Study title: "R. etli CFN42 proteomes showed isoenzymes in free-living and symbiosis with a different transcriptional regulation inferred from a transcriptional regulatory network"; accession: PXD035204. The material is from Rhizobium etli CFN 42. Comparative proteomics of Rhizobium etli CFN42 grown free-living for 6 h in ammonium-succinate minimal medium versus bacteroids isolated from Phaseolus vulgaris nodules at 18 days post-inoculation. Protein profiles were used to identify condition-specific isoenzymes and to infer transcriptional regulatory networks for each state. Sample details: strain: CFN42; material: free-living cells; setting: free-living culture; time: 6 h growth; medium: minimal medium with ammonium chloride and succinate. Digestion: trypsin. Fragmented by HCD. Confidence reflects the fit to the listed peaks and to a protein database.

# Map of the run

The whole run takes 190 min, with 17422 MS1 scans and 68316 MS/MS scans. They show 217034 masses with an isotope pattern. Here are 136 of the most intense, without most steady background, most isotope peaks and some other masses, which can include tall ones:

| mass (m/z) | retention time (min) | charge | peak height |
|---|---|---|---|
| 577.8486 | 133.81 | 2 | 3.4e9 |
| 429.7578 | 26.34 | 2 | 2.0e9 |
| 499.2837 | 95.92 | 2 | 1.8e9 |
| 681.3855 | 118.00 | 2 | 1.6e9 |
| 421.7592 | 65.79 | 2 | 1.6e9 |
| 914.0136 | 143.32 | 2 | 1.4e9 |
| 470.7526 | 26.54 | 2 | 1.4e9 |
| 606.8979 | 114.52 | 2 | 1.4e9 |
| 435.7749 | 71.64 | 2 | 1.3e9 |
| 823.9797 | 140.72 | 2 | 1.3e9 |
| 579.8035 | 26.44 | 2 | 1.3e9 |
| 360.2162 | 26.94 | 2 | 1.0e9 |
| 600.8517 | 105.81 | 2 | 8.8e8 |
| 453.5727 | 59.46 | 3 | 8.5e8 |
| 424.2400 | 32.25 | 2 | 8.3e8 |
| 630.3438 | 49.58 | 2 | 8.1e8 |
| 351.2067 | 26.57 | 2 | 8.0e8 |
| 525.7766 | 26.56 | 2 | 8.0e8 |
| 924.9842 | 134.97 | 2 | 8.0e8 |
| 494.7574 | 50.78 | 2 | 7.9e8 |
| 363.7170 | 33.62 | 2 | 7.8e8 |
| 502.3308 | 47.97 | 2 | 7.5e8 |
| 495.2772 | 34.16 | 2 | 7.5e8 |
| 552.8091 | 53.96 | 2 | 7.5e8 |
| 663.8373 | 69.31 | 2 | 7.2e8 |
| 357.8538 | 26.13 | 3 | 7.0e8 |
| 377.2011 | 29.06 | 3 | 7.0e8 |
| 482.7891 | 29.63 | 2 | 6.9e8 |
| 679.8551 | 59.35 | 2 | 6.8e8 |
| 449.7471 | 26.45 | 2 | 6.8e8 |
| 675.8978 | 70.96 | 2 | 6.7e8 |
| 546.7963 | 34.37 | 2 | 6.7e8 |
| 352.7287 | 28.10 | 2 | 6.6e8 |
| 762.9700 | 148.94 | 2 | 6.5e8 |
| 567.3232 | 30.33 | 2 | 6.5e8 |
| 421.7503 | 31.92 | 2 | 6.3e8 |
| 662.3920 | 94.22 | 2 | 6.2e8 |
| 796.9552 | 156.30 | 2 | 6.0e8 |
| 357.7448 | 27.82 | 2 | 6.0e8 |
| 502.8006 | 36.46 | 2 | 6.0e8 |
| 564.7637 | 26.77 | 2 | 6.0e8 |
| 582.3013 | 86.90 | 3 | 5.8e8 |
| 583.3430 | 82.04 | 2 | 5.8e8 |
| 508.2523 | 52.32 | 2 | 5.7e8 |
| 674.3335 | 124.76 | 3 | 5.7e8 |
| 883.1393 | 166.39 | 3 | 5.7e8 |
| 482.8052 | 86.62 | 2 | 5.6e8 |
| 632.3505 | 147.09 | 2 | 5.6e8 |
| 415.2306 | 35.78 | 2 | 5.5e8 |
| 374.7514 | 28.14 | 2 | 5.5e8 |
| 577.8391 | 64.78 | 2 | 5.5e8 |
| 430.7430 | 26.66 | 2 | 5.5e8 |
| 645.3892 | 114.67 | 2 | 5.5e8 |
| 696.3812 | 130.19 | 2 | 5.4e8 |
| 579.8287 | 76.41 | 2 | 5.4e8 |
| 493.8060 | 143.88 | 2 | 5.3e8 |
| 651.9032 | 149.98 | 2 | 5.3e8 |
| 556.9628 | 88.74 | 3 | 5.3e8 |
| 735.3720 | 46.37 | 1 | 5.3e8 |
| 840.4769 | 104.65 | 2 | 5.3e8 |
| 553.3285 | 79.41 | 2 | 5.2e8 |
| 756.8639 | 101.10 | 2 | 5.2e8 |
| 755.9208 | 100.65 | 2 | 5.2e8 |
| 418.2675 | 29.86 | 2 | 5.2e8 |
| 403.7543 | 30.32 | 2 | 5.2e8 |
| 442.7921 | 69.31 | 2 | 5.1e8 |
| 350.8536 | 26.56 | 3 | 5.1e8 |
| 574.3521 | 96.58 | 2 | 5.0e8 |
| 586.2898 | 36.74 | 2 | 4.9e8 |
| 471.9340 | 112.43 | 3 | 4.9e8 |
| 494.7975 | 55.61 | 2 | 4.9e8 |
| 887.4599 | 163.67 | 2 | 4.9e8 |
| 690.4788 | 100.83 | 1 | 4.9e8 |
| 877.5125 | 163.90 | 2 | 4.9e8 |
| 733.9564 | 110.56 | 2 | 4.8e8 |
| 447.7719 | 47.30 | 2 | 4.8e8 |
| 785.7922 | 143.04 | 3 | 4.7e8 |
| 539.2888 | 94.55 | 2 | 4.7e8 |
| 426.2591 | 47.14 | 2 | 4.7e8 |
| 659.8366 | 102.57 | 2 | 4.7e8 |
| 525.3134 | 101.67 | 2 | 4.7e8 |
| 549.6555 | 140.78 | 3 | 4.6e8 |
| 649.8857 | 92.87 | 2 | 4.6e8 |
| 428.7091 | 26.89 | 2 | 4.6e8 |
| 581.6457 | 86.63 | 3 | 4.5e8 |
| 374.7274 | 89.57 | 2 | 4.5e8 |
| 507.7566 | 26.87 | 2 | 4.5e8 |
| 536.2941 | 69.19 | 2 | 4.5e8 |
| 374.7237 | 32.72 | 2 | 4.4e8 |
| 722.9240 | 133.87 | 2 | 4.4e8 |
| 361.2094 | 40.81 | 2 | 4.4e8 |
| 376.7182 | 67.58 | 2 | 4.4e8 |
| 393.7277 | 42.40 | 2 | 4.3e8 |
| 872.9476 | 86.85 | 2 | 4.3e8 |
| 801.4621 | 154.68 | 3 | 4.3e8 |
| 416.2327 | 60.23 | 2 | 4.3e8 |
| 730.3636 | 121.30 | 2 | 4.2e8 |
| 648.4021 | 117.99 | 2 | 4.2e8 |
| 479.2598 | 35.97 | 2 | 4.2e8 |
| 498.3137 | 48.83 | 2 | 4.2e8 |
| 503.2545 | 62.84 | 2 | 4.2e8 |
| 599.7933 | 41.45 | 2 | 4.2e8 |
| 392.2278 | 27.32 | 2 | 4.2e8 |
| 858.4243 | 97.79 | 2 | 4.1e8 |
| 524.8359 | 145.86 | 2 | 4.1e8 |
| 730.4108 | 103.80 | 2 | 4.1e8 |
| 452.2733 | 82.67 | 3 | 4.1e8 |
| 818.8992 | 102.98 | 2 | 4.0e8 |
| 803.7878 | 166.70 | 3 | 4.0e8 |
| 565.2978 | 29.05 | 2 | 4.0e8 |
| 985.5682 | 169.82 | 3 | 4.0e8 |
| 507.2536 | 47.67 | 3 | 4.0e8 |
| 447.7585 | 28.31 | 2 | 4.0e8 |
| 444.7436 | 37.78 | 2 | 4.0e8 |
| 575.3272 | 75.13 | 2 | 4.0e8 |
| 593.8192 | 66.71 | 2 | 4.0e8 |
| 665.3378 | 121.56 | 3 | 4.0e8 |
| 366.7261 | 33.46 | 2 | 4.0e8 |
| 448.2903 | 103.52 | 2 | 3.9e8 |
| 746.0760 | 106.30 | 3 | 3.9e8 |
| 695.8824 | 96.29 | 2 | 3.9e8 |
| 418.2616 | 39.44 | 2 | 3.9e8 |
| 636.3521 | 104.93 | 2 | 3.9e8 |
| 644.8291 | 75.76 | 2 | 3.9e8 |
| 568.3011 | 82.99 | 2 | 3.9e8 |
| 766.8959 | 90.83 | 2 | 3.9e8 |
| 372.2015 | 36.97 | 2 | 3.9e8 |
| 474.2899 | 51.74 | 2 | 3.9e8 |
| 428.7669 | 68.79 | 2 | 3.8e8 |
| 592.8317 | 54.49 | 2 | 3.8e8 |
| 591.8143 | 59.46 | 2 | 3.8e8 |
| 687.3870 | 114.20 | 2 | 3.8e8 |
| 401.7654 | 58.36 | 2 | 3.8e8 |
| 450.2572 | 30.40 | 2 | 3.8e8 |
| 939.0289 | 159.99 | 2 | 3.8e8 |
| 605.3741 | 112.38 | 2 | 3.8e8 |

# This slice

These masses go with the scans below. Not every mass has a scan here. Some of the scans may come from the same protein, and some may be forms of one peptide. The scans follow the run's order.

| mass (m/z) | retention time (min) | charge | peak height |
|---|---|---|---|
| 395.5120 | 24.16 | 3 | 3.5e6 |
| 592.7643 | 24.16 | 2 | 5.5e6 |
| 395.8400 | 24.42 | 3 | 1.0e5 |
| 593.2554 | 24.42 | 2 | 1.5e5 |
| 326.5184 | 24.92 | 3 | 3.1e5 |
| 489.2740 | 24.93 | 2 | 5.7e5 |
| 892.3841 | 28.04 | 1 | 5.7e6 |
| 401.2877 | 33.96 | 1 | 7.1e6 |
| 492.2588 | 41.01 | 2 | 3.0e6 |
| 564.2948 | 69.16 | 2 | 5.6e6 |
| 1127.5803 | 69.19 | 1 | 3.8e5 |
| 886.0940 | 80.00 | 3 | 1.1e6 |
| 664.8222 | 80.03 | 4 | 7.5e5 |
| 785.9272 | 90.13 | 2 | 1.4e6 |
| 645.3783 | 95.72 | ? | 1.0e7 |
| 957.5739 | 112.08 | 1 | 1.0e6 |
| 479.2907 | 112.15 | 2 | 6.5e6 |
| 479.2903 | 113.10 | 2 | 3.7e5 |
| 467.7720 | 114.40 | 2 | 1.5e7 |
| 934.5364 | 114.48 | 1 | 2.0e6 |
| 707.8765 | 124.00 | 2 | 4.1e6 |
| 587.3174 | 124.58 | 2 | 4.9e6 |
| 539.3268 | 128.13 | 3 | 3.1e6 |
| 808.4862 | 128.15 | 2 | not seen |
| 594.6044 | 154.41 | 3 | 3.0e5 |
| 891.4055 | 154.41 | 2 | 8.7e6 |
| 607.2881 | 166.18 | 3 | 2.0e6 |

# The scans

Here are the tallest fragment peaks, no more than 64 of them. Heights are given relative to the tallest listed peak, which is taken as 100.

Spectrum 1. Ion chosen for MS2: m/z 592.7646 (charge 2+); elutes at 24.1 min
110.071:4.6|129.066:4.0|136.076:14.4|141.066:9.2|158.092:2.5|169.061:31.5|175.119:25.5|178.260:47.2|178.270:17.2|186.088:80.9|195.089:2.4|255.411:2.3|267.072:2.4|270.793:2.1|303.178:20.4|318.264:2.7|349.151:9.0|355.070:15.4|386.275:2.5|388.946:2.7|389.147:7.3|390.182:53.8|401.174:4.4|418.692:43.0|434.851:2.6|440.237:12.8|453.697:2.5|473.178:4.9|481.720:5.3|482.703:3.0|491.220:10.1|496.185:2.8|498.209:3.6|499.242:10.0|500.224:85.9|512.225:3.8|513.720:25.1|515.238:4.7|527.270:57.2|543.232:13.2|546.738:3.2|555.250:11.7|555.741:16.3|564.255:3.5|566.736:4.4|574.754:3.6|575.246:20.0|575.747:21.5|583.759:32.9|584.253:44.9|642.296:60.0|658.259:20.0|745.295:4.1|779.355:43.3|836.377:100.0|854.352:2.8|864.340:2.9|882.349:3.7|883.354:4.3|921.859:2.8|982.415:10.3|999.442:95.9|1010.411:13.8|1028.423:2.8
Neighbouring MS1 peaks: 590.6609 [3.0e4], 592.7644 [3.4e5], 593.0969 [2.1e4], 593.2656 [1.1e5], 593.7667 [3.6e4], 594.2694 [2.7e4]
Rank 1: GQYGHDSHQR, probability 99%
Protein: Probable hydroxyacid dehydrogenase protein (RHE_CH00179, Q2KDT2)
Peak labels: 110.071 immonium H, 136.076 immonium Y, 158.092 a2, 169.061 b2-NH3, 175.119 y1, 186.088 b2, 195.089 int(GH), 303.178 y2, 349.151 b3, 389.147 b4-NH3, 390.182 y6(2+), 418.692 y7(2+), 440.237 y3, 473.178 int(YGHD), 491.220 y8-H2O(2+), 500.224 y8(2+), 515.238 a5, 527.270 y4, 543.232 b5, 555.250 y9-H2O(2+), 555.741 y9-NH3(2+), 564.255 y9(2+), 583.759 parent-H2O(2+), 584.253 parent-NH3(2+), 642.296 y5, 658.259 b6, 745.295 b7, 779.355 y6, 836.377 y7, 854.352 a8, 864.340 b8-H2O, 882.349 b8, 982.415 y8-NH3, 999.442 y8, 1010.411 b9

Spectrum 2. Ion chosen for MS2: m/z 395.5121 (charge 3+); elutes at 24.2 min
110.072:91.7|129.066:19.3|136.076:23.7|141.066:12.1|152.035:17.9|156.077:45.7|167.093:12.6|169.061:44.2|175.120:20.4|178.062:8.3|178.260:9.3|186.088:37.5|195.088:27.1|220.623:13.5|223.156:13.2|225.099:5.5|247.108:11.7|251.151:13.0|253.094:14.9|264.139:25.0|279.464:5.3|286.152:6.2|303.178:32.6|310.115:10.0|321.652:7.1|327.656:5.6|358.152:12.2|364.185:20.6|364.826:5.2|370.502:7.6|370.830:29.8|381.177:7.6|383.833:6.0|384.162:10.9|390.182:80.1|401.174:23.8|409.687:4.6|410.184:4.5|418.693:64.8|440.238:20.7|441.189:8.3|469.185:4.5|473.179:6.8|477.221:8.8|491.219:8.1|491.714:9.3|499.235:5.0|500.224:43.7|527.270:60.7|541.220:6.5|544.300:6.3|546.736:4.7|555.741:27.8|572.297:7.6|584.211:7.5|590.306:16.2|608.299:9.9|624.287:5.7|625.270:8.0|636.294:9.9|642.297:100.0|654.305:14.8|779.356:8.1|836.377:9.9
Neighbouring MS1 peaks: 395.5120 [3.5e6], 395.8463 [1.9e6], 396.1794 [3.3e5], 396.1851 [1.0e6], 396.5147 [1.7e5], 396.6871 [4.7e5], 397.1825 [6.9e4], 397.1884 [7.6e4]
Same neutral mass as scan 1, at another charge and at about the same time. The peaks in common include that scan's y3, y4, y5, y6, y6(2+), y7, y7(2+) and y8(2+).
Rank 1: GQYGHDSHQR, probability 99%
Protein: Probable hydroxyacid dehydrogenase protein (RHE_CH00179, Q2KDT2)
Peak labels: 110.072 immonium H, 136.076 immonium Y, 167.093 int(GH-CO), 169.061 b2-NH3, 175.120 y1, 186.088 b2, 195.088 int(GH), 220.623 y3(2+), 225.099 int(SH), 253.094 int(HD), 264.139 y4(2+), 279.464 y7(3+), 286.152 y2-NH3, 303.178 y2, 310.115 int(GHD), 321.652 y5(2+), 358.152 int(YGH), 381.177 y6-H2O(2+), 390.182 y6(2+), 409.687 y7-H2O(2+), 410.184 y7-NH3(2+), 418.693 y7(2+), 440.238 y3, 473.179 int(YGHD), 491.219 y8-H2O(2+), 491.714 y8-NH3(2+), 500.224 y8(2+), 527.270 y4, 555.741 y9-NH3(2+), 624.287 y5-H2O, 625.270 y5-NH3, 642.297 y5, 779.356 y6, 836.377 y7

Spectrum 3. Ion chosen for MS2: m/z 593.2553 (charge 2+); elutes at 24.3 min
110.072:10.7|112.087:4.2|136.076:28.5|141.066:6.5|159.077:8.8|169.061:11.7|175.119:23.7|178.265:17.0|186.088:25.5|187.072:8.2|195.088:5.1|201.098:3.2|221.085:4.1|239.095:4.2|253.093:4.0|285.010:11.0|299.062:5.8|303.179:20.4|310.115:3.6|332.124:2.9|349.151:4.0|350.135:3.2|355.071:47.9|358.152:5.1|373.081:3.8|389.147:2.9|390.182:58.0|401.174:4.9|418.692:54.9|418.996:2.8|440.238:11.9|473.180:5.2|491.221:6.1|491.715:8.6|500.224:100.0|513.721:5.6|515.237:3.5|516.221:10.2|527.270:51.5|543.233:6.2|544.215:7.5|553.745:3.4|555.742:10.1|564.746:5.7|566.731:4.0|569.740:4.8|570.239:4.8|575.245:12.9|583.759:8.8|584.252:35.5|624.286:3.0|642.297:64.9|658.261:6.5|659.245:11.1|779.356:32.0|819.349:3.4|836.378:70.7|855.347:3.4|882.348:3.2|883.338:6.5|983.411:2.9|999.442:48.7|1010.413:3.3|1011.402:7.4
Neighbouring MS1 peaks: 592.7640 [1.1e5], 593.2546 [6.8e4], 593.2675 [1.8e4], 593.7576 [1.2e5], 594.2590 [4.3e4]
Compared with scan 1, this peptide measures about 0.98 Da heavier. Recurring here: that scan's y4, y5, y6, y6(2+), y7, y7(2+), y8 and y8(2+). Shifted by that mass: scan 1's b2 to 187.072, b3 to 350.135, b5 to 544.215, b6 to 659.245, b8 to 883.338.
Rank 1: GQ[Deamidated]YGHDSHQR, probability 99%
Protein: Probable hydroxyacid dehydrogenase protein (RHE_CH00179, Q2KDT2)
Peak labels: 110.072 immonium H, 112.087 immonium R-NH3, 136.076 immonium Y, 159.077 a2, 169.061 b2-H2O, 175.119 y1, 187.072 b2, 195.088 int(GH), 253.093 int(HD), 303.179 y2, 310.115 int(GHD), 332.124 b3-H2O, 350.135 b3, 358.152 int(YGH), 389.147 b4-H2O, 390.182 y6(2+), 418.692 y7(2+), 440.238 y3, 473.180 int(YGHD), 491.221 y8-H2O(2+), 491.715 y8-NH3(2+), 500.224 y8(2+), 516.221 a5, 527.270 y4, 544.215 b5, 555.742 y9-H2O(2+), 564.746 y9(2+), 584.252 parent-H2O(2+), 624.286 y5-H2O, 642.297 y5, 659.245 b6, 779.356 y6, 819.349 y7-NH3, 836.378 y7, 883.338 b8, 999.442 y8, 1011.402 b9

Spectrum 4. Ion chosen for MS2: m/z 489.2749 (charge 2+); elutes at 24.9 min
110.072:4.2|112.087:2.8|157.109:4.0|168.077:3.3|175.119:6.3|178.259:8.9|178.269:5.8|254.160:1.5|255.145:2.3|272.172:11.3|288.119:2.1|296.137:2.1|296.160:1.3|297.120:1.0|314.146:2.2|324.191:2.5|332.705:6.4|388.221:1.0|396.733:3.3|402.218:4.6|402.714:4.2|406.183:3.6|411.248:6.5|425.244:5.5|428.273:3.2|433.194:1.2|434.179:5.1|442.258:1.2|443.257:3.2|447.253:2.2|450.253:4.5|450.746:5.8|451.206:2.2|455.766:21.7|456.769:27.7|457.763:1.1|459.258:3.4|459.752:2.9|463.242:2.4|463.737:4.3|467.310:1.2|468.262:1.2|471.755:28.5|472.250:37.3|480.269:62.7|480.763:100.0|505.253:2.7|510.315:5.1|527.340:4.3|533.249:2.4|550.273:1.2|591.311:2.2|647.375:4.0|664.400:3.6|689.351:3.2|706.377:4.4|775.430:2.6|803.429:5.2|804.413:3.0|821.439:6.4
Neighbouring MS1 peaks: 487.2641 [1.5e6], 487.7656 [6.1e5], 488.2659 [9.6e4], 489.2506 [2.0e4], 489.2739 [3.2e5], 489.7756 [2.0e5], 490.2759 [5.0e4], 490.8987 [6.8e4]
Rank 1: QGQHVRPR, probability 99%
Protein: Molybdopterin molybdenumtransferase (moeA, Q2K877)
Peak labels: 110.072 immonium H, 112.087 immonium R-NH3, 157.109 y1-H2O, 168.077 b2-H2O, 175.119 y1, 254.160 y2-H2O, 255.145 y2-NH3, 272.172 y2, 296.137 b3-H2O, 297.120 b3-NH3, 314.146 b3, 324.191 y5-NH3(2+), 332.705 y5(2+), 388.221 y6-NH3(2+), 396.733 y6(2+), 402.218 b7(2+), 411.248 y3-NH3, 425.244 y7(2+), 428.273 y3, 433.194 b4-H2O, 434.179 b4-NH3, 451.206 b4, 480.269 parent-H2O(2+), 480.763 parent-NH3(2+), 510.315 y4-NH3, 527.340 y4, 533.249 b5-NH3, 550.273 b5, 647.375 y5-NH3, 664.400 y5, 689.351 b6-NH3, 706.377 b6, 775.430 y6-NH3, 803.429 b7

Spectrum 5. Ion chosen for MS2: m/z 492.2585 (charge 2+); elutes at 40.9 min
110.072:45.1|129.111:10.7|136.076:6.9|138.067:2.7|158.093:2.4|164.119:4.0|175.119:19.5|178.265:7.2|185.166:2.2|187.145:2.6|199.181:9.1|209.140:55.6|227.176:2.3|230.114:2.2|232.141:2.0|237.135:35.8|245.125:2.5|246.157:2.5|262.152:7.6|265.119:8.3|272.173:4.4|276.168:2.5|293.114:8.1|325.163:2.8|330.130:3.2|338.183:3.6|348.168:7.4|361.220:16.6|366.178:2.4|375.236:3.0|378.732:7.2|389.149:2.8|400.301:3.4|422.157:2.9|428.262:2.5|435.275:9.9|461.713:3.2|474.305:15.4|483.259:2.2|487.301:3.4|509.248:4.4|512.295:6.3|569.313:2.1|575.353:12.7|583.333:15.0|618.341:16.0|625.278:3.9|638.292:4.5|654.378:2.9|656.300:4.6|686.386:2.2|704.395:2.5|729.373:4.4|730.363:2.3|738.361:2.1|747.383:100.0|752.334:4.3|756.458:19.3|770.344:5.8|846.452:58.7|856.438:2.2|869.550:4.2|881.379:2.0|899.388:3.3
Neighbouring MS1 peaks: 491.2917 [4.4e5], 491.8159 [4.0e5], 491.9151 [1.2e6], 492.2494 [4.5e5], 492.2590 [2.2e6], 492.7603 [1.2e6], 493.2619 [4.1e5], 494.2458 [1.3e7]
Rank 1: HVEMQIAR, probability 99%
Protein: Probable hydroxyacid dehydrogenase protein (RHE_CH00179, Q2KDT2)
Peak labels: 110.072 immonium H, 158.093 y1-NH3, 175.119 y1, 209.140 a2, 237.135 b2, 246.157 y2, 338.183 a3, 348.168 b3-H2O, 366.178 b3, 389.149 int(EMQ), 483.259 parent-H2O(2+), 487.301 y4, 618.341 y5, 625.278 b5, 729.373 y6-H2O, 730.363 y6-NH3, 738.361 b6, 747.383 y6, 846.452 y7
Probably mixed in: EGRPSENETLVSR [z=3] - 262.152 y2, 361.220 y3, 474.305 y4, 575.353 y5, 656.300 b6, 704.395 y6, 770.344 b7, 899.388 b8

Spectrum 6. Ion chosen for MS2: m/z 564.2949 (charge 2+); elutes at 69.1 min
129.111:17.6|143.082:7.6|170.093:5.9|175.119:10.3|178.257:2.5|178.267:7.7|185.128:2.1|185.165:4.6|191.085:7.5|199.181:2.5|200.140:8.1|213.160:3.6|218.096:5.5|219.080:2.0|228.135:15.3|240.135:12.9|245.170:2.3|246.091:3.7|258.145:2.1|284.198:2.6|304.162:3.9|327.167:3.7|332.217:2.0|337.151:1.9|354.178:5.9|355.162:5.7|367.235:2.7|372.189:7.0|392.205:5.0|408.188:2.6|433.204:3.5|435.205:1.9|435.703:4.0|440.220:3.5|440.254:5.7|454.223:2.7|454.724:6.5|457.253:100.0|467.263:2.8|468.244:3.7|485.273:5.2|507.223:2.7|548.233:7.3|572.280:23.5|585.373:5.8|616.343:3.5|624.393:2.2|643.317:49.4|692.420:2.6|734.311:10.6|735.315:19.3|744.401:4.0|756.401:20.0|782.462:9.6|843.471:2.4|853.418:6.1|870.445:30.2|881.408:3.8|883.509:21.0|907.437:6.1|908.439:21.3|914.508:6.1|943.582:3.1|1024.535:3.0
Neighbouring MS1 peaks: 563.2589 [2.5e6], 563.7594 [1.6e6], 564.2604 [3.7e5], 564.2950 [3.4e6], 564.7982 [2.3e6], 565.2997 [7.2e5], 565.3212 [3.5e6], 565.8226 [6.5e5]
Rank 1: GSINLADPANR, probability 99%
Protein: Probable hydroxyacid dehydrogenase protein (RHE_CH00179, Q2KDT2)
Peak labels: 175.119 y1, 185.128 int(LA), 200.140 int(IN-CO), 228.135 int(IN), 240.135 b3-H2O, 258.145 b3, 354.178 b4-H2O, 355.162 b4-NH3, 372.189 b4, 457.253 y4, 467.263 b5-H2O, 468.244 b5-NH3, 485.273 b5, 572.280 y5, 643.317 y6, 756.401 y7, 853.418 y8-NH3, 870.445 y8

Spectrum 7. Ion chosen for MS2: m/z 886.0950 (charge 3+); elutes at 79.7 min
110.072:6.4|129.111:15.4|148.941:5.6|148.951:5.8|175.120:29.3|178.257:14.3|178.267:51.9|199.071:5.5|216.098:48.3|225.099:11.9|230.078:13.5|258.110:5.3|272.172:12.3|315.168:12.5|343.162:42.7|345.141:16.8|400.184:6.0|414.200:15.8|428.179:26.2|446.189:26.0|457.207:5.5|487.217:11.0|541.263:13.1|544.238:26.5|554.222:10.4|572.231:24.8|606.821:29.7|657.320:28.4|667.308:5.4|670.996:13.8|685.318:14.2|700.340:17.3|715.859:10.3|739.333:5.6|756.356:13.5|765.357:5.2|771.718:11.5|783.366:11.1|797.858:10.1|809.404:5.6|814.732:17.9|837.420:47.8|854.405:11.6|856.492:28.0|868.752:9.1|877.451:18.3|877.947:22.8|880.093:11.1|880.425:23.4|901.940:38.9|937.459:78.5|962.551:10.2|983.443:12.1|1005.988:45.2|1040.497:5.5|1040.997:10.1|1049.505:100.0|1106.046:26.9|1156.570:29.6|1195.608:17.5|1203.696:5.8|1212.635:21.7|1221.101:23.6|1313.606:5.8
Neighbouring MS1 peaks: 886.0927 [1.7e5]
Rank 1: SQETISHAEGSVSMPGATEEVTRPR, probability 99%
Protein: Peptide deformylase-like (def2, Q2K836)
Peak labels: 110.072 immonium H, 175.120 y1, 199.071 b2-NH3, 216.098 b2, 225.099 int(SH), 258.110 int(QE), 272.172 y2, 345.141 b3, 428.179 b4-H2O, 446.189 b4, 541.263 b5-H2O, 606.821 y11(2+), 715.859 y13(2+), 765.357 b7-H2O, 783.366 b7, 837.420 y16(2+), 854.405 b8, 880.093 parent-H2O(3+), 880.425 parent-NH3(3+), 901.940 y17(2+), 937.459 y18(2+), 983.443 b9, 1005.988 y19(2+), 1040.497 y20-H2O(2+), 1040.997 y20-NH3(2+), 1049.505 y20(2+), 1106.046 y21(2+), 1156.570 y22(2+), 1195.608 y11-NH3, 1212.635 y11, 1221.101 y23(2+), 1313.606 b13

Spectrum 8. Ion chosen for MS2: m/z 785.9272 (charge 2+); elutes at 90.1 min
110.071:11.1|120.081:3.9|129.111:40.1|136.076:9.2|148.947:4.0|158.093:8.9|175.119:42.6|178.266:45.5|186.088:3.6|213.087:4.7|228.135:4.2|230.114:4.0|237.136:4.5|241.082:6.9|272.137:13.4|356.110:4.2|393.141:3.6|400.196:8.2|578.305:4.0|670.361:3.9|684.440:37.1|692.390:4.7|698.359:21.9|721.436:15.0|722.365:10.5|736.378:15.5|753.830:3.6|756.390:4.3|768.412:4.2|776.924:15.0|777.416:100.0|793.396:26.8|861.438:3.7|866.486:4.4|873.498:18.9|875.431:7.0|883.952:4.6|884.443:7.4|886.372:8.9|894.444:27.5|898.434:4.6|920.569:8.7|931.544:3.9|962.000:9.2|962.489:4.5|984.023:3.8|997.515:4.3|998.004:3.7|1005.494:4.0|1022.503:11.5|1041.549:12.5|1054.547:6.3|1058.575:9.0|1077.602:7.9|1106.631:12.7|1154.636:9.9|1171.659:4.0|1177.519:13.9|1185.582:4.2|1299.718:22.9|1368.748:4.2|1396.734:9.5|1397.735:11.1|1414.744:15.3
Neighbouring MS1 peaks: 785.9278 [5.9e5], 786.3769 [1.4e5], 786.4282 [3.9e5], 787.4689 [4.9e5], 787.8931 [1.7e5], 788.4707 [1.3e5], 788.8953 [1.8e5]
Rank 1: RDGALGQPVFINAGR, probability 99%
Protein: Probable hydroxyacid dehydrogenase protein (RHE_CH00179, Q2KDT2)
Peak labels: 120.081 immonium F, 158.093 y1-NH3, 175.119 y1, 186.088 int(GQ), 228.135 int(IN), 272.137 b2, 400.196 b4, 670.361 b13(2+), 698.359 b7, 776.924 parent-H2O(2+), 777.416 parent-NH3(2+), 873.498 y8, 1041.549 b10, 1058.575 y10, 1154.636 b11, 1171.659 y11, 1299.718 y13, 1368.748 a14, 1396.734 b14, 1397.735 b14 13C, 1414.744 y14

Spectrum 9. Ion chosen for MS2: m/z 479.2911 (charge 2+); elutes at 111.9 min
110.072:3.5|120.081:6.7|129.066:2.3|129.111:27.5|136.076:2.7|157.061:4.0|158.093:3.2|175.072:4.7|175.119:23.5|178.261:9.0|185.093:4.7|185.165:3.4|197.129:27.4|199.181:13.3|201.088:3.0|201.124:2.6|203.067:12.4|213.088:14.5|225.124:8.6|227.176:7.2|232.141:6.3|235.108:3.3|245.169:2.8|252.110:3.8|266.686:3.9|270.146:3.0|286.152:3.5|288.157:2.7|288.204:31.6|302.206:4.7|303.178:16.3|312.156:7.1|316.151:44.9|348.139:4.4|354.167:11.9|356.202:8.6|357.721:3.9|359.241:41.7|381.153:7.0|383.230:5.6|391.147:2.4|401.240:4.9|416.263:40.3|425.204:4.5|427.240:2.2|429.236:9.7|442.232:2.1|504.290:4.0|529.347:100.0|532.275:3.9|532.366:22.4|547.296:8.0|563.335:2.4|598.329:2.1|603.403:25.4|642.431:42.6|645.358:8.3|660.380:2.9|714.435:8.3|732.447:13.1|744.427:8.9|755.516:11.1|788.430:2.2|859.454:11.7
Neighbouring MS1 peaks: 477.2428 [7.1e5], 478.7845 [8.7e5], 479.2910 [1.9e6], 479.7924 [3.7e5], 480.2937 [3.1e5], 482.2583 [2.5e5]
Rank 1: SDLIILAGR, probability 99%
Protein: Replicative DNA helicase (dnaB, Q2KA97)
Peak labels: 129.066 int(AG), 158.093 y1-NH3, 175.072 a2, 175.119 y1, 199.181 int(LI-CO), 203.067 b2, 227.176 int(LI), 232.141 y2, 286.152 y3-NH3, 288.157 a3, 303.178 y3, 316.151 b3, 401.240 a4, 416.263 y4, 429.236 b4, 529.347 y5, 642.431 y6, 755.516 y7

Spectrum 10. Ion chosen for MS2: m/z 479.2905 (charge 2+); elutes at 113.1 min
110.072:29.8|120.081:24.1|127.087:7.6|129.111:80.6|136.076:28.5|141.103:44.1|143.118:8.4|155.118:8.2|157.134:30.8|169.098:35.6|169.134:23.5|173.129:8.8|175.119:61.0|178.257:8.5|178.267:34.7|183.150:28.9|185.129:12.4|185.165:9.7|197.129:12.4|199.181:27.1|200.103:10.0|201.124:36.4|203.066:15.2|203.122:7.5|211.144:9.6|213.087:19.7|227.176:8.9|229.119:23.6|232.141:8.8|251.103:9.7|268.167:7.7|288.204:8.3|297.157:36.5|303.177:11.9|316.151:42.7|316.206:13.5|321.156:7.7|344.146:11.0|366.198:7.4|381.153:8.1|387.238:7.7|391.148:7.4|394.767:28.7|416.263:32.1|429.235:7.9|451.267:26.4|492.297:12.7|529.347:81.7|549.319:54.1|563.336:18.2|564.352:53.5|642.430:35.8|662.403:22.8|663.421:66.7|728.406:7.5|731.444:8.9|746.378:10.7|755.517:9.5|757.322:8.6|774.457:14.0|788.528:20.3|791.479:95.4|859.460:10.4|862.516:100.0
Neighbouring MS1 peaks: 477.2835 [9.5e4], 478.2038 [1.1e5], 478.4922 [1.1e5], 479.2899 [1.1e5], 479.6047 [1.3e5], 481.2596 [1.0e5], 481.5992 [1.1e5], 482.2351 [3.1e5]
The same precursor as scan 9. The peaks in common include that scan's b4, y1, y2, y3, y4, y5, y6 and y7.
Rank 1: SDLIILAGR, probability 99%
Protein: Replicative DNA helicase (dnaB, Q2KA97)
Peak labels: 175.119 y1, 203.066 b2, 232.141 y2, 303.177 y3, 316.151 b3, 416.263 y4, 429.235 b4, 529.347 y5, 642.430 y6, 755.517 y7

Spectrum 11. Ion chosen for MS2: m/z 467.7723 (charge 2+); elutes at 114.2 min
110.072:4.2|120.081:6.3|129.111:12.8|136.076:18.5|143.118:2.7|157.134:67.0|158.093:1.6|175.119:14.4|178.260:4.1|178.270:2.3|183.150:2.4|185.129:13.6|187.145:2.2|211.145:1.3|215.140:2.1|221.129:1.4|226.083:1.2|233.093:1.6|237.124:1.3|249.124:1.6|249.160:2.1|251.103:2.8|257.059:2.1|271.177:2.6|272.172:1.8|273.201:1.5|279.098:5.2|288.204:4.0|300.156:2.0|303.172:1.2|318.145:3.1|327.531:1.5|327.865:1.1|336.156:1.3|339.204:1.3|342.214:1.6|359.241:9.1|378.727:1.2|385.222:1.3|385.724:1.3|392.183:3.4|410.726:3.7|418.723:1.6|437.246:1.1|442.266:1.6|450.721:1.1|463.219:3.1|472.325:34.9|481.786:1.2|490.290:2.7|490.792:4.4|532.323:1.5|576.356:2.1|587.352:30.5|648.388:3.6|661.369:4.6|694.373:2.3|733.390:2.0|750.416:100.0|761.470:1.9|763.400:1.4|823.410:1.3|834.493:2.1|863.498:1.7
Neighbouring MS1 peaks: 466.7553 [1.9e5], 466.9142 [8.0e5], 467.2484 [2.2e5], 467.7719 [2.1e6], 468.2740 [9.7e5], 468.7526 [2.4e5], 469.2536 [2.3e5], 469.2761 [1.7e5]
Rank 1: AIYDLALR, probability 99%
Protein: Replicative DNA helicase (dnaB, Q2KA97)
Peak labels: 136.076 immonium Y, 157.134 a2, 158.093 y1-NH3, 175.119 y1, 185.129 b2, 251.103 int(YD-CO), 271.177 y2-NH3, 279.098 int(YD), 288.204 y2, 300.156 int(DLA), 342.214 y3-NH3, 359.241 y3, 392.183 int(IYD), 463.219 b4, 472.325 y4, 587.352 y5, 733.390 y6-NH3, 750.416 y6, 863.498 y7

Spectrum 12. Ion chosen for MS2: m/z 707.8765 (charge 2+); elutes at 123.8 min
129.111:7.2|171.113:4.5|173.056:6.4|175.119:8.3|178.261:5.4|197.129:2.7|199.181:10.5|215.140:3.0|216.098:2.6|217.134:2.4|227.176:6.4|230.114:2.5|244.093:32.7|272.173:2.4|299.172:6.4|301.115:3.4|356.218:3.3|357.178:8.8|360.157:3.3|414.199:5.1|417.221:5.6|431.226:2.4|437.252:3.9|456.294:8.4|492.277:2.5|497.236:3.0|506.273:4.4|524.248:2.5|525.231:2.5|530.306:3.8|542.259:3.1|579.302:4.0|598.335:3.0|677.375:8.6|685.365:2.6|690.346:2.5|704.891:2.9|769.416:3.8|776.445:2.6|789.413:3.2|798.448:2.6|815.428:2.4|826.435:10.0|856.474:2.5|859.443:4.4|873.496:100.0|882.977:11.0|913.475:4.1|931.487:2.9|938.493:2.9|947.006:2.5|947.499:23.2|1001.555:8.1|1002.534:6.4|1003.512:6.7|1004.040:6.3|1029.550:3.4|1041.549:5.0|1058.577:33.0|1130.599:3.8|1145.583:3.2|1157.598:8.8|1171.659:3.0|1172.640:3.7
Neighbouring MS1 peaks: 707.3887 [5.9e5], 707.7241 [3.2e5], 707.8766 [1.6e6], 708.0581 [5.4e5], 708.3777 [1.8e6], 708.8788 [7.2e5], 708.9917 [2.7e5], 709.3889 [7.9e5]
Compared with scan 8, the neutral mass is about 156.10 Da lighter. Shared peaks include scan 8's y1, y8, y10 and y11. Moved by the same mass: scan 8's b4 to 244.093 (b3 here), b7 to 542.259 (b6 here).
Rank 1: DGALGQPVFINAGR, probability 99%
Protein: Probable hydroxyacid dehydrogenase protein (RHE_CH00179, Q2KDT2)
Peak labels: 171.113 int(LG), 173.056 b2, 175.119 y1, 197.129 int(PV), 216.098 a3, 244.093 b3, 299.172 int(LGQ), 357.178 b4, 414.199 b5, 417.221 y4, 437.252 y8(2+), 524.248 b6-H2O, 525.231 b6-NH3, 530.306 y5, 542.259 b6, 677.375 y6, 776.445 y7, 856.474 y8-NH3, 873.496 y8, 1001.555 y9, 1041.549 y10-NH3, 1058.577 y10, 1171.659 y11

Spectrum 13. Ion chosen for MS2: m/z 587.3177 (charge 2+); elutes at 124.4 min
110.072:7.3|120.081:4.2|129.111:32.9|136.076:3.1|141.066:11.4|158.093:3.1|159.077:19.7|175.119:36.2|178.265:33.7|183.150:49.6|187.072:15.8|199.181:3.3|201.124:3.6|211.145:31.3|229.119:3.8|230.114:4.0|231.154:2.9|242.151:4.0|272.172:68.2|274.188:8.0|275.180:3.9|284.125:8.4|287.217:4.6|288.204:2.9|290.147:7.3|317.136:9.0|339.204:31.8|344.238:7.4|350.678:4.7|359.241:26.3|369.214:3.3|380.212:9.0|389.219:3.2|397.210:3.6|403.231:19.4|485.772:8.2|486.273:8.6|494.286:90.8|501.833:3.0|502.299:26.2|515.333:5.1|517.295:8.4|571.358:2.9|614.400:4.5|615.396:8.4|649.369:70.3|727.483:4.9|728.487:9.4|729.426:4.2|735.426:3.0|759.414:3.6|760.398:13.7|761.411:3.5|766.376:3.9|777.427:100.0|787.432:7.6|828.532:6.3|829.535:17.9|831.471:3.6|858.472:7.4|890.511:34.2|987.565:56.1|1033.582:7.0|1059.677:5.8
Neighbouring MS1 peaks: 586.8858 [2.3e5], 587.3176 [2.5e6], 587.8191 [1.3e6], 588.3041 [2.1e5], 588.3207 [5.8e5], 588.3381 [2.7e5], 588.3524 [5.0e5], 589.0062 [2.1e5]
Rank 1: GEPLQFVIDR, probability 99%
Protein: Probable hydroxyacid dehydrogenase protein (RHE_CH00179, Q2KDT2)
Peak labels: 120.081 immonium F, 158.093 y1-NH3, 159.077 a2, 175.119 y1, 183.150 int(PL-CO), 187.072 b2, 201.124 int(ID-CO), 211.145 int(PL), 229.119 int(ID), 242.151 int(LQ), 284.125 b3, 290.147 y2, 339.204 int(PLQ), 369.214 a4, 380.212 y6-H2O(2+), 389.219 y6(2+), 397.210 b4, 403.231 y3, 485.772 y8-NH3(2+), 486.273 int(PLQF), 494.286 y8(2+), 502.299 y4, 649.369 y5, 759.414 y6-H2O, 760.398 y6-NH3, 777.427 y6, 890.511 y7, 987.565 y8

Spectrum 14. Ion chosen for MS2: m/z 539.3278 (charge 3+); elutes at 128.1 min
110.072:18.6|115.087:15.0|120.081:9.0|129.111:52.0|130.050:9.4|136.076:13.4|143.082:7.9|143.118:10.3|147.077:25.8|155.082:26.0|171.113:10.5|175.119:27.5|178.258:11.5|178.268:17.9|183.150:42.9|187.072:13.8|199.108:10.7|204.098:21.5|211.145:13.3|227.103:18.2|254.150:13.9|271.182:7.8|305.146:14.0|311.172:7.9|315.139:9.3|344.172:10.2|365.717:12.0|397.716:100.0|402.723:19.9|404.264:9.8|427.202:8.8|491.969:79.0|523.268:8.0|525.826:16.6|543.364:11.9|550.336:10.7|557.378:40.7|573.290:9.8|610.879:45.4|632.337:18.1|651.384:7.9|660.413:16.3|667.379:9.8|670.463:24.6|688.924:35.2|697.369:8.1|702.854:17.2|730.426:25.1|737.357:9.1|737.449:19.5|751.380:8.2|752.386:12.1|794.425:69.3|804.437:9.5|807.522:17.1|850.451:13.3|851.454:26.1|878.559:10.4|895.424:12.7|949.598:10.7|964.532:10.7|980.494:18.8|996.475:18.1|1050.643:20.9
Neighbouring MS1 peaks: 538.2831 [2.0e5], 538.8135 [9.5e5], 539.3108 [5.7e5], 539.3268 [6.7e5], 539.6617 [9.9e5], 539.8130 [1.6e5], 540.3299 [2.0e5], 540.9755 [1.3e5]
Rank 1: AAPGVGITAAHIGVLLR, probability 99%
Protein: Peptide deformylase-like (def2, Q2K836)
Peak labels: 110.072 immonium H, 115.087 a2, 143.082 b2, 175.119 y1, 254.150 int(PGV), 311.172 int(PGVG), 404.264 y7(2+), 491.969 y15(3+), 525.826 y10(2+), 557.378 y5, 610.879 y12(2+), 660.413 y13(2+), 667.379 b8, 670.463 y6, 688.924 y14(2+), 737.449 y15(2+), 807.522 y7, 878.559 y8, 949.598 y9, 1050.643 y10

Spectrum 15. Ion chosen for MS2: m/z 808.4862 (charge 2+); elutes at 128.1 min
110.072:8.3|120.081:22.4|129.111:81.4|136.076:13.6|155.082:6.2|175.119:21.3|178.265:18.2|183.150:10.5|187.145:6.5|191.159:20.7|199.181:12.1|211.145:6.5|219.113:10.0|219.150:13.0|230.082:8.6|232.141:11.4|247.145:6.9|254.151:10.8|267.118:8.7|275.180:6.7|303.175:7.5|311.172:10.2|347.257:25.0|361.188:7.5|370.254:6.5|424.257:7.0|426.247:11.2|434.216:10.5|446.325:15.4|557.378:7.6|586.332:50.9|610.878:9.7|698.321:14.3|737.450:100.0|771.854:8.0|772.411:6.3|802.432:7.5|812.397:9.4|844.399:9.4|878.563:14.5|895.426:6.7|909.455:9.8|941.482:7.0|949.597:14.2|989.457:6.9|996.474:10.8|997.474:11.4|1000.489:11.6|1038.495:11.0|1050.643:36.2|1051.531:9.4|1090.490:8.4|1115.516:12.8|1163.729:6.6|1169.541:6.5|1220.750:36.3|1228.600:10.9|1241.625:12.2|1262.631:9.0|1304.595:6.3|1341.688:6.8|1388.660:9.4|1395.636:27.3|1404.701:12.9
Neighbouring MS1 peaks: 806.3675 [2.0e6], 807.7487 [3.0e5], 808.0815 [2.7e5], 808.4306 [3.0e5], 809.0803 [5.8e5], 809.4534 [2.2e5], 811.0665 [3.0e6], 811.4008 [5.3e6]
The same neutral mass as scan 14, in a different charge state and at about the same time. The peaks in common include scan 14's y1, y5, y8, y9, y10, y12(2+) and y15(2+).
Rank 1: AAPGVGITAAHIGVLLR, probability 99%
Protein: Peptide deformylase-like (def2, Q2K836)
Peak labels: 110.072 immonium H, 175.119 y1, 254.151 int(PGV), 311.172 int(PGVG), 424.257 int(PGVGI), 557.378 y5, 610.878 y12(2+), 737.450 y15(2+), 878.563 y8, 949.597 y9, 1050.643 y10, 1163.729 y11, 1220.750 y12

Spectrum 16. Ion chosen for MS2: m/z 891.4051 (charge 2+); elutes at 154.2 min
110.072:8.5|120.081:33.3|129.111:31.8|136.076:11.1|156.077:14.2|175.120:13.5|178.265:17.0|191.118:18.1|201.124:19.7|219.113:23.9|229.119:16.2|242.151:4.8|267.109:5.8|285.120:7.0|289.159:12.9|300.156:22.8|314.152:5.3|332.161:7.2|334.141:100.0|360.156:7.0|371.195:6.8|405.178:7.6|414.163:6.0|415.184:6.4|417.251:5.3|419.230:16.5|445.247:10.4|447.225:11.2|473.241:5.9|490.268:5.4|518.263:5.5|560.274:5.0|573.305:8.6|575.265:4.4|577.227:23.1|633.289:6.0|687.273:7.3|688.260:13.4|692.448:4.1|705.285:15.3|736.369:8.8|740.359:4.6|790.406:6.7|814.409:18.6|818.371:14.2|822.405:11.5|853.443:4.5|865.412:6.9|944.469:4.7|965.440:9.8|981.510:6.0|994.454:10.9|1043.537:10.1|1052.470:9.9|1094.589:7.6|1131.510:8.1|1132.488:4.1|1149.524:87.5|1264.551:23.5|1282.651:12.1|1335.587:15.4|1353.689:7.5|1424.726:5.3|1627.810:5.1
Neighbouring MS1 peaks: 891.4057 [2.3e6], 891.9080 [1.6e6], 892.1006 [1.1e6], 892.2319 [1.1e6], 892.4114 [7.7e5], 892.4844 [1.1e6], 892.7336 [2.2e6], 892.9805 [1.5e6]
Rank 1: FADLADPSFIQYEEH, probability 99%
Protein: Replicative DNA helicase (dnaB, Q2KA97)
Peak labels: 110.072 immonium H, 120.081 immonium F, 136.076 immonium Y, 156.077 y1, 191.118 a2, 201.124 int(DL-CO), 219.113 b2, 229.119 int(DL), 242.151 int(IQ), 267.109 y2-H2O, 285.120 y2, 300.156 int(ADL), 314.152 int(PSF-H2O), 332.161 int(PSF), 334.141 b3, 371.195 int(ADLA), 414.163 y3, 415.184 int(DLAD), 419.230 a4, 445.247 int(PSFI), 447.225 b4, 490.268 a5, 518.263 b5, 573.305 int(PSFIQ), 575.265 y9(2+), 577.227 y4, 633.289 b6, 687.273 y5-H2O, 688.260 y5-NH3, 705.285 y5, 736.369 int(PSFIQY), 818.371 y6, 965.440 y7, 1052.470 y8, 1131.510 y9-H2O, 1132.488 y9-NH3, 1149.524 y9, 1264.551 y10, 1335.587 y11

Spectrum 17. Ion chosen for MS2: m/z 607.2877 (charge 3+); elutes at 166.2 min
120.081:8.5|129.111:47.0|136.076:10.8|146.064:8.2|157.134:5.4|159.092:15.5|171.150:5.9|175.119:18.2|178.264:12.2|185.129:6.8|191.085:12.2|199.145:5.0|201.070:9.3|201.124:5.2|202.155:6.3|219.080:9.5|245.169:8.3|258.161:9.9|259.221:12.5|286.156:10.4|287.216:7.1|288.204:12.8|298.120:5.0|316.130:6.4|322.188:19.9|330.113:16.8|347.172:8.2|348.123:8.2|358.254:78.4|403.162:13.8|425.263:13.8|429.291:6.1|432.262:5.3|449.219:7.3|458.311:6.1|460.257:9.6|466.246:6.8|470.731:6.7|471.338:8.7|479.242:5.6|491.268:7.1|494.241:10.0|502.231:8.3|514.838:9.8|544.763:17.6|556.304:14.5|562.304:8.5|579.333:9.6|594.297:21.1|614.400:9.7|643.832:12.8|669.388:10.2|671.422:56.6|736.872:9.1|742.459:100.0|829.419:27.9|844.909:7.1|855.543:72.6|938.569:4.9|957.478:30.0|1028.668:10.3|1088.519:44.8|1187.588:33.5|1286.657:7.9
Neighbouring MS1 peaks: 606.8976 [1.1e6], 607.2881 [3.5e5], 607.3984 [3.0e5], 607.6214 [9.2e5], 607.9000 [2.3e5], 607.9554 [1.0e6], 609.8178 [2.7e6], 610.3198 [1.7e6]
Rank 1: MSEWVVMQC[Carbamidomethyl]LMHLR, probability 99%
Protein: Probable hydroxyacid dehydrogenase protein (RHE_CH00179, Q2KDT2)
Peak labels: 159.092 immonium W, 175.119 y1, 191.085 a2, 201.070 b2-H2O, 219.080 b2, 288.204 y2, 330.113 b3-H2O, 348.123 b3, 403.162 int(SEW), 425.263 y3, 470.731 y7-NH3(2+), 479.242 y7(2+), 502.231 int(SEWV), 544.763 y8(2+), 556.304 y4, 594.297 y9(2+), 643.832 y10(2+), 669.388 y5, 736.872 y11(2+), 829.419 y6, 844.909 y13(2+), 957.478 y7, 1088.519 y8, 1187.588 y9, 1286.657 y10

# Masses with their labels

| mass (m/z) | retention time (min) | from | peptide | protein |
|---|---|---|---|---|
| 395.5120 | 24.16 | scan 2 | GQYGHDSHQR | Probable hydroxyacid dehydrogenase protein (Q2KDT2) |
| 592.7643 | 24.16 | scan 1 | GQYGHDSHQR | Probable hydroxyacid dehydrogenase protein (Q2KDT2) |
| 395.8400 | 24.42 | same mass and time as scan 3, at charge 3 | GQ[Deamidated]YGHDSHQR | Probable hydroxyacid dehydrogenase protein (Q2KDT2) |
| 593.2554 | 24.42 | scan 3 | GQ[Deamidated]YGHDSHQR | Probable hydroxyacid dehydrogenase protein (Q2KDT2) |
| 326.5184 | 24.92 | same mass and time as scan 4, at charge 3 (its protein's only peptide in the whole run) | QGQHVRPR | moeA (rests on one peptide) |
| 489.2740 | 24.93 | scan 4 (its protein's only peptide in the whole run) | QGQHVRPR | moeA (rests on one peptide) |
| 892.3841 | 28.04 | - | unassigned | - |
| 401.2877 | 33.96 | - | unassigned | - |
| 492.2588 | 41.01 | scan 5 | HVEMQIAR | Probable hydroxyacid dehydrogenase protein (Q2KDT2) |
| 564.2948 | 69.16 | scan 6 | GSINLADPANR | Probable hydroxyacid dehydrogenase protein (Q2KDT2) |
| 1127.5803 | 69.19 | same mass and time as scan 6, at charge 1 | GSINLADPANR | Probable hydroxyacid dehydrogenase protein (Q2KDT2) |
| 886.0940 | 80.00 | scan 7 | SQETISHAEGSVSMPGATEEVTRPR | def2 |
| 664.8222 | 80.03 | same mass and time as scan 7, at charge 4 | SQETISHAEGSVSMPGATEEVTRPR | def2 |
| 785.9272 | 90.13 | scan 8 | RDGALGQPVFINAGR | Probable hydroxyacid dehydrogenase protein (Q2KDT2) |
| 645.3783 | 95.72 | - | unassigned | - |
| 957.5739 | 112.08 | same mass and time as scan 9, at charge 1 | SDLIILAGR | dnaB |
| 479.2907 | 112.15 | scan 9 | SDLIILAGR | dnaB |
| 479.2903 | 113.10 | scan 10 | SDLIILAGR | dnaB |
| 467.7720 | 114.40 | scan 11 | AIYDLALR | dnaB |
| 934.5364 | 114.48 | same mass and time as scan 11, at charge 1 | AIYDLALR | dnaB |
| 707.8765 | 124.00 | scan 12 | DGALGQPVFINAGR | Probable hydroxyacid dehydrogenase protein (Q2KDT2) |
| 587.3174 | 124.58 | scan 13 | GEPLQFVIDR | Probable hydroxyacid dehydrogenase protein (Q2KDT2) |
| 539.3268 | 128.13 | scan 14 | AAPGVGITAAHIGVLLR | def2 |
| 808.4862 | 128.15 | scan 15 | AAPGVGITAAHIGVLLR | def2 |
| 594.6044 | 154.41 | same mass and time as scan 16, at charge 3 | FADLADPSFIQYEEH | dnaB |
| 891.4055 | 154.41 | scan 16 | FADLADPSFIQYEEH | dnaB |
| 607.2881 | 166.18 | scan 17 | MSEWVVMQC[Carbamidomethyl]LMHLR | Probable hydroxyacid dehydrogenase protein (Q2KDT2) |

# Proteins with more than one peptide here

- Scans 1, 2, 3, 5, 6, 8, 12, 13 and 17: 7 peptides of Probable hydroxyacid dehydrogenase protein (RHE_CH00179, Q2KDT2). These scans cover residues 30-40, 102-125, 220-234, 295-302 and 306-315 of its 319 residues.
- Scans 7, 14 and 15: 2 peptides of Peptide deformylase-like (def2, Q2K836). These scans cover residues 41-57 and 81-105 of its 164 residues.
- Scans 9, 10, 11 and 16: 3 peptides of Replicative DNA helicase (dnaB, Q2KA97). These scans cover residues 119-126, 217-225 and 484-498 of its 498 residues.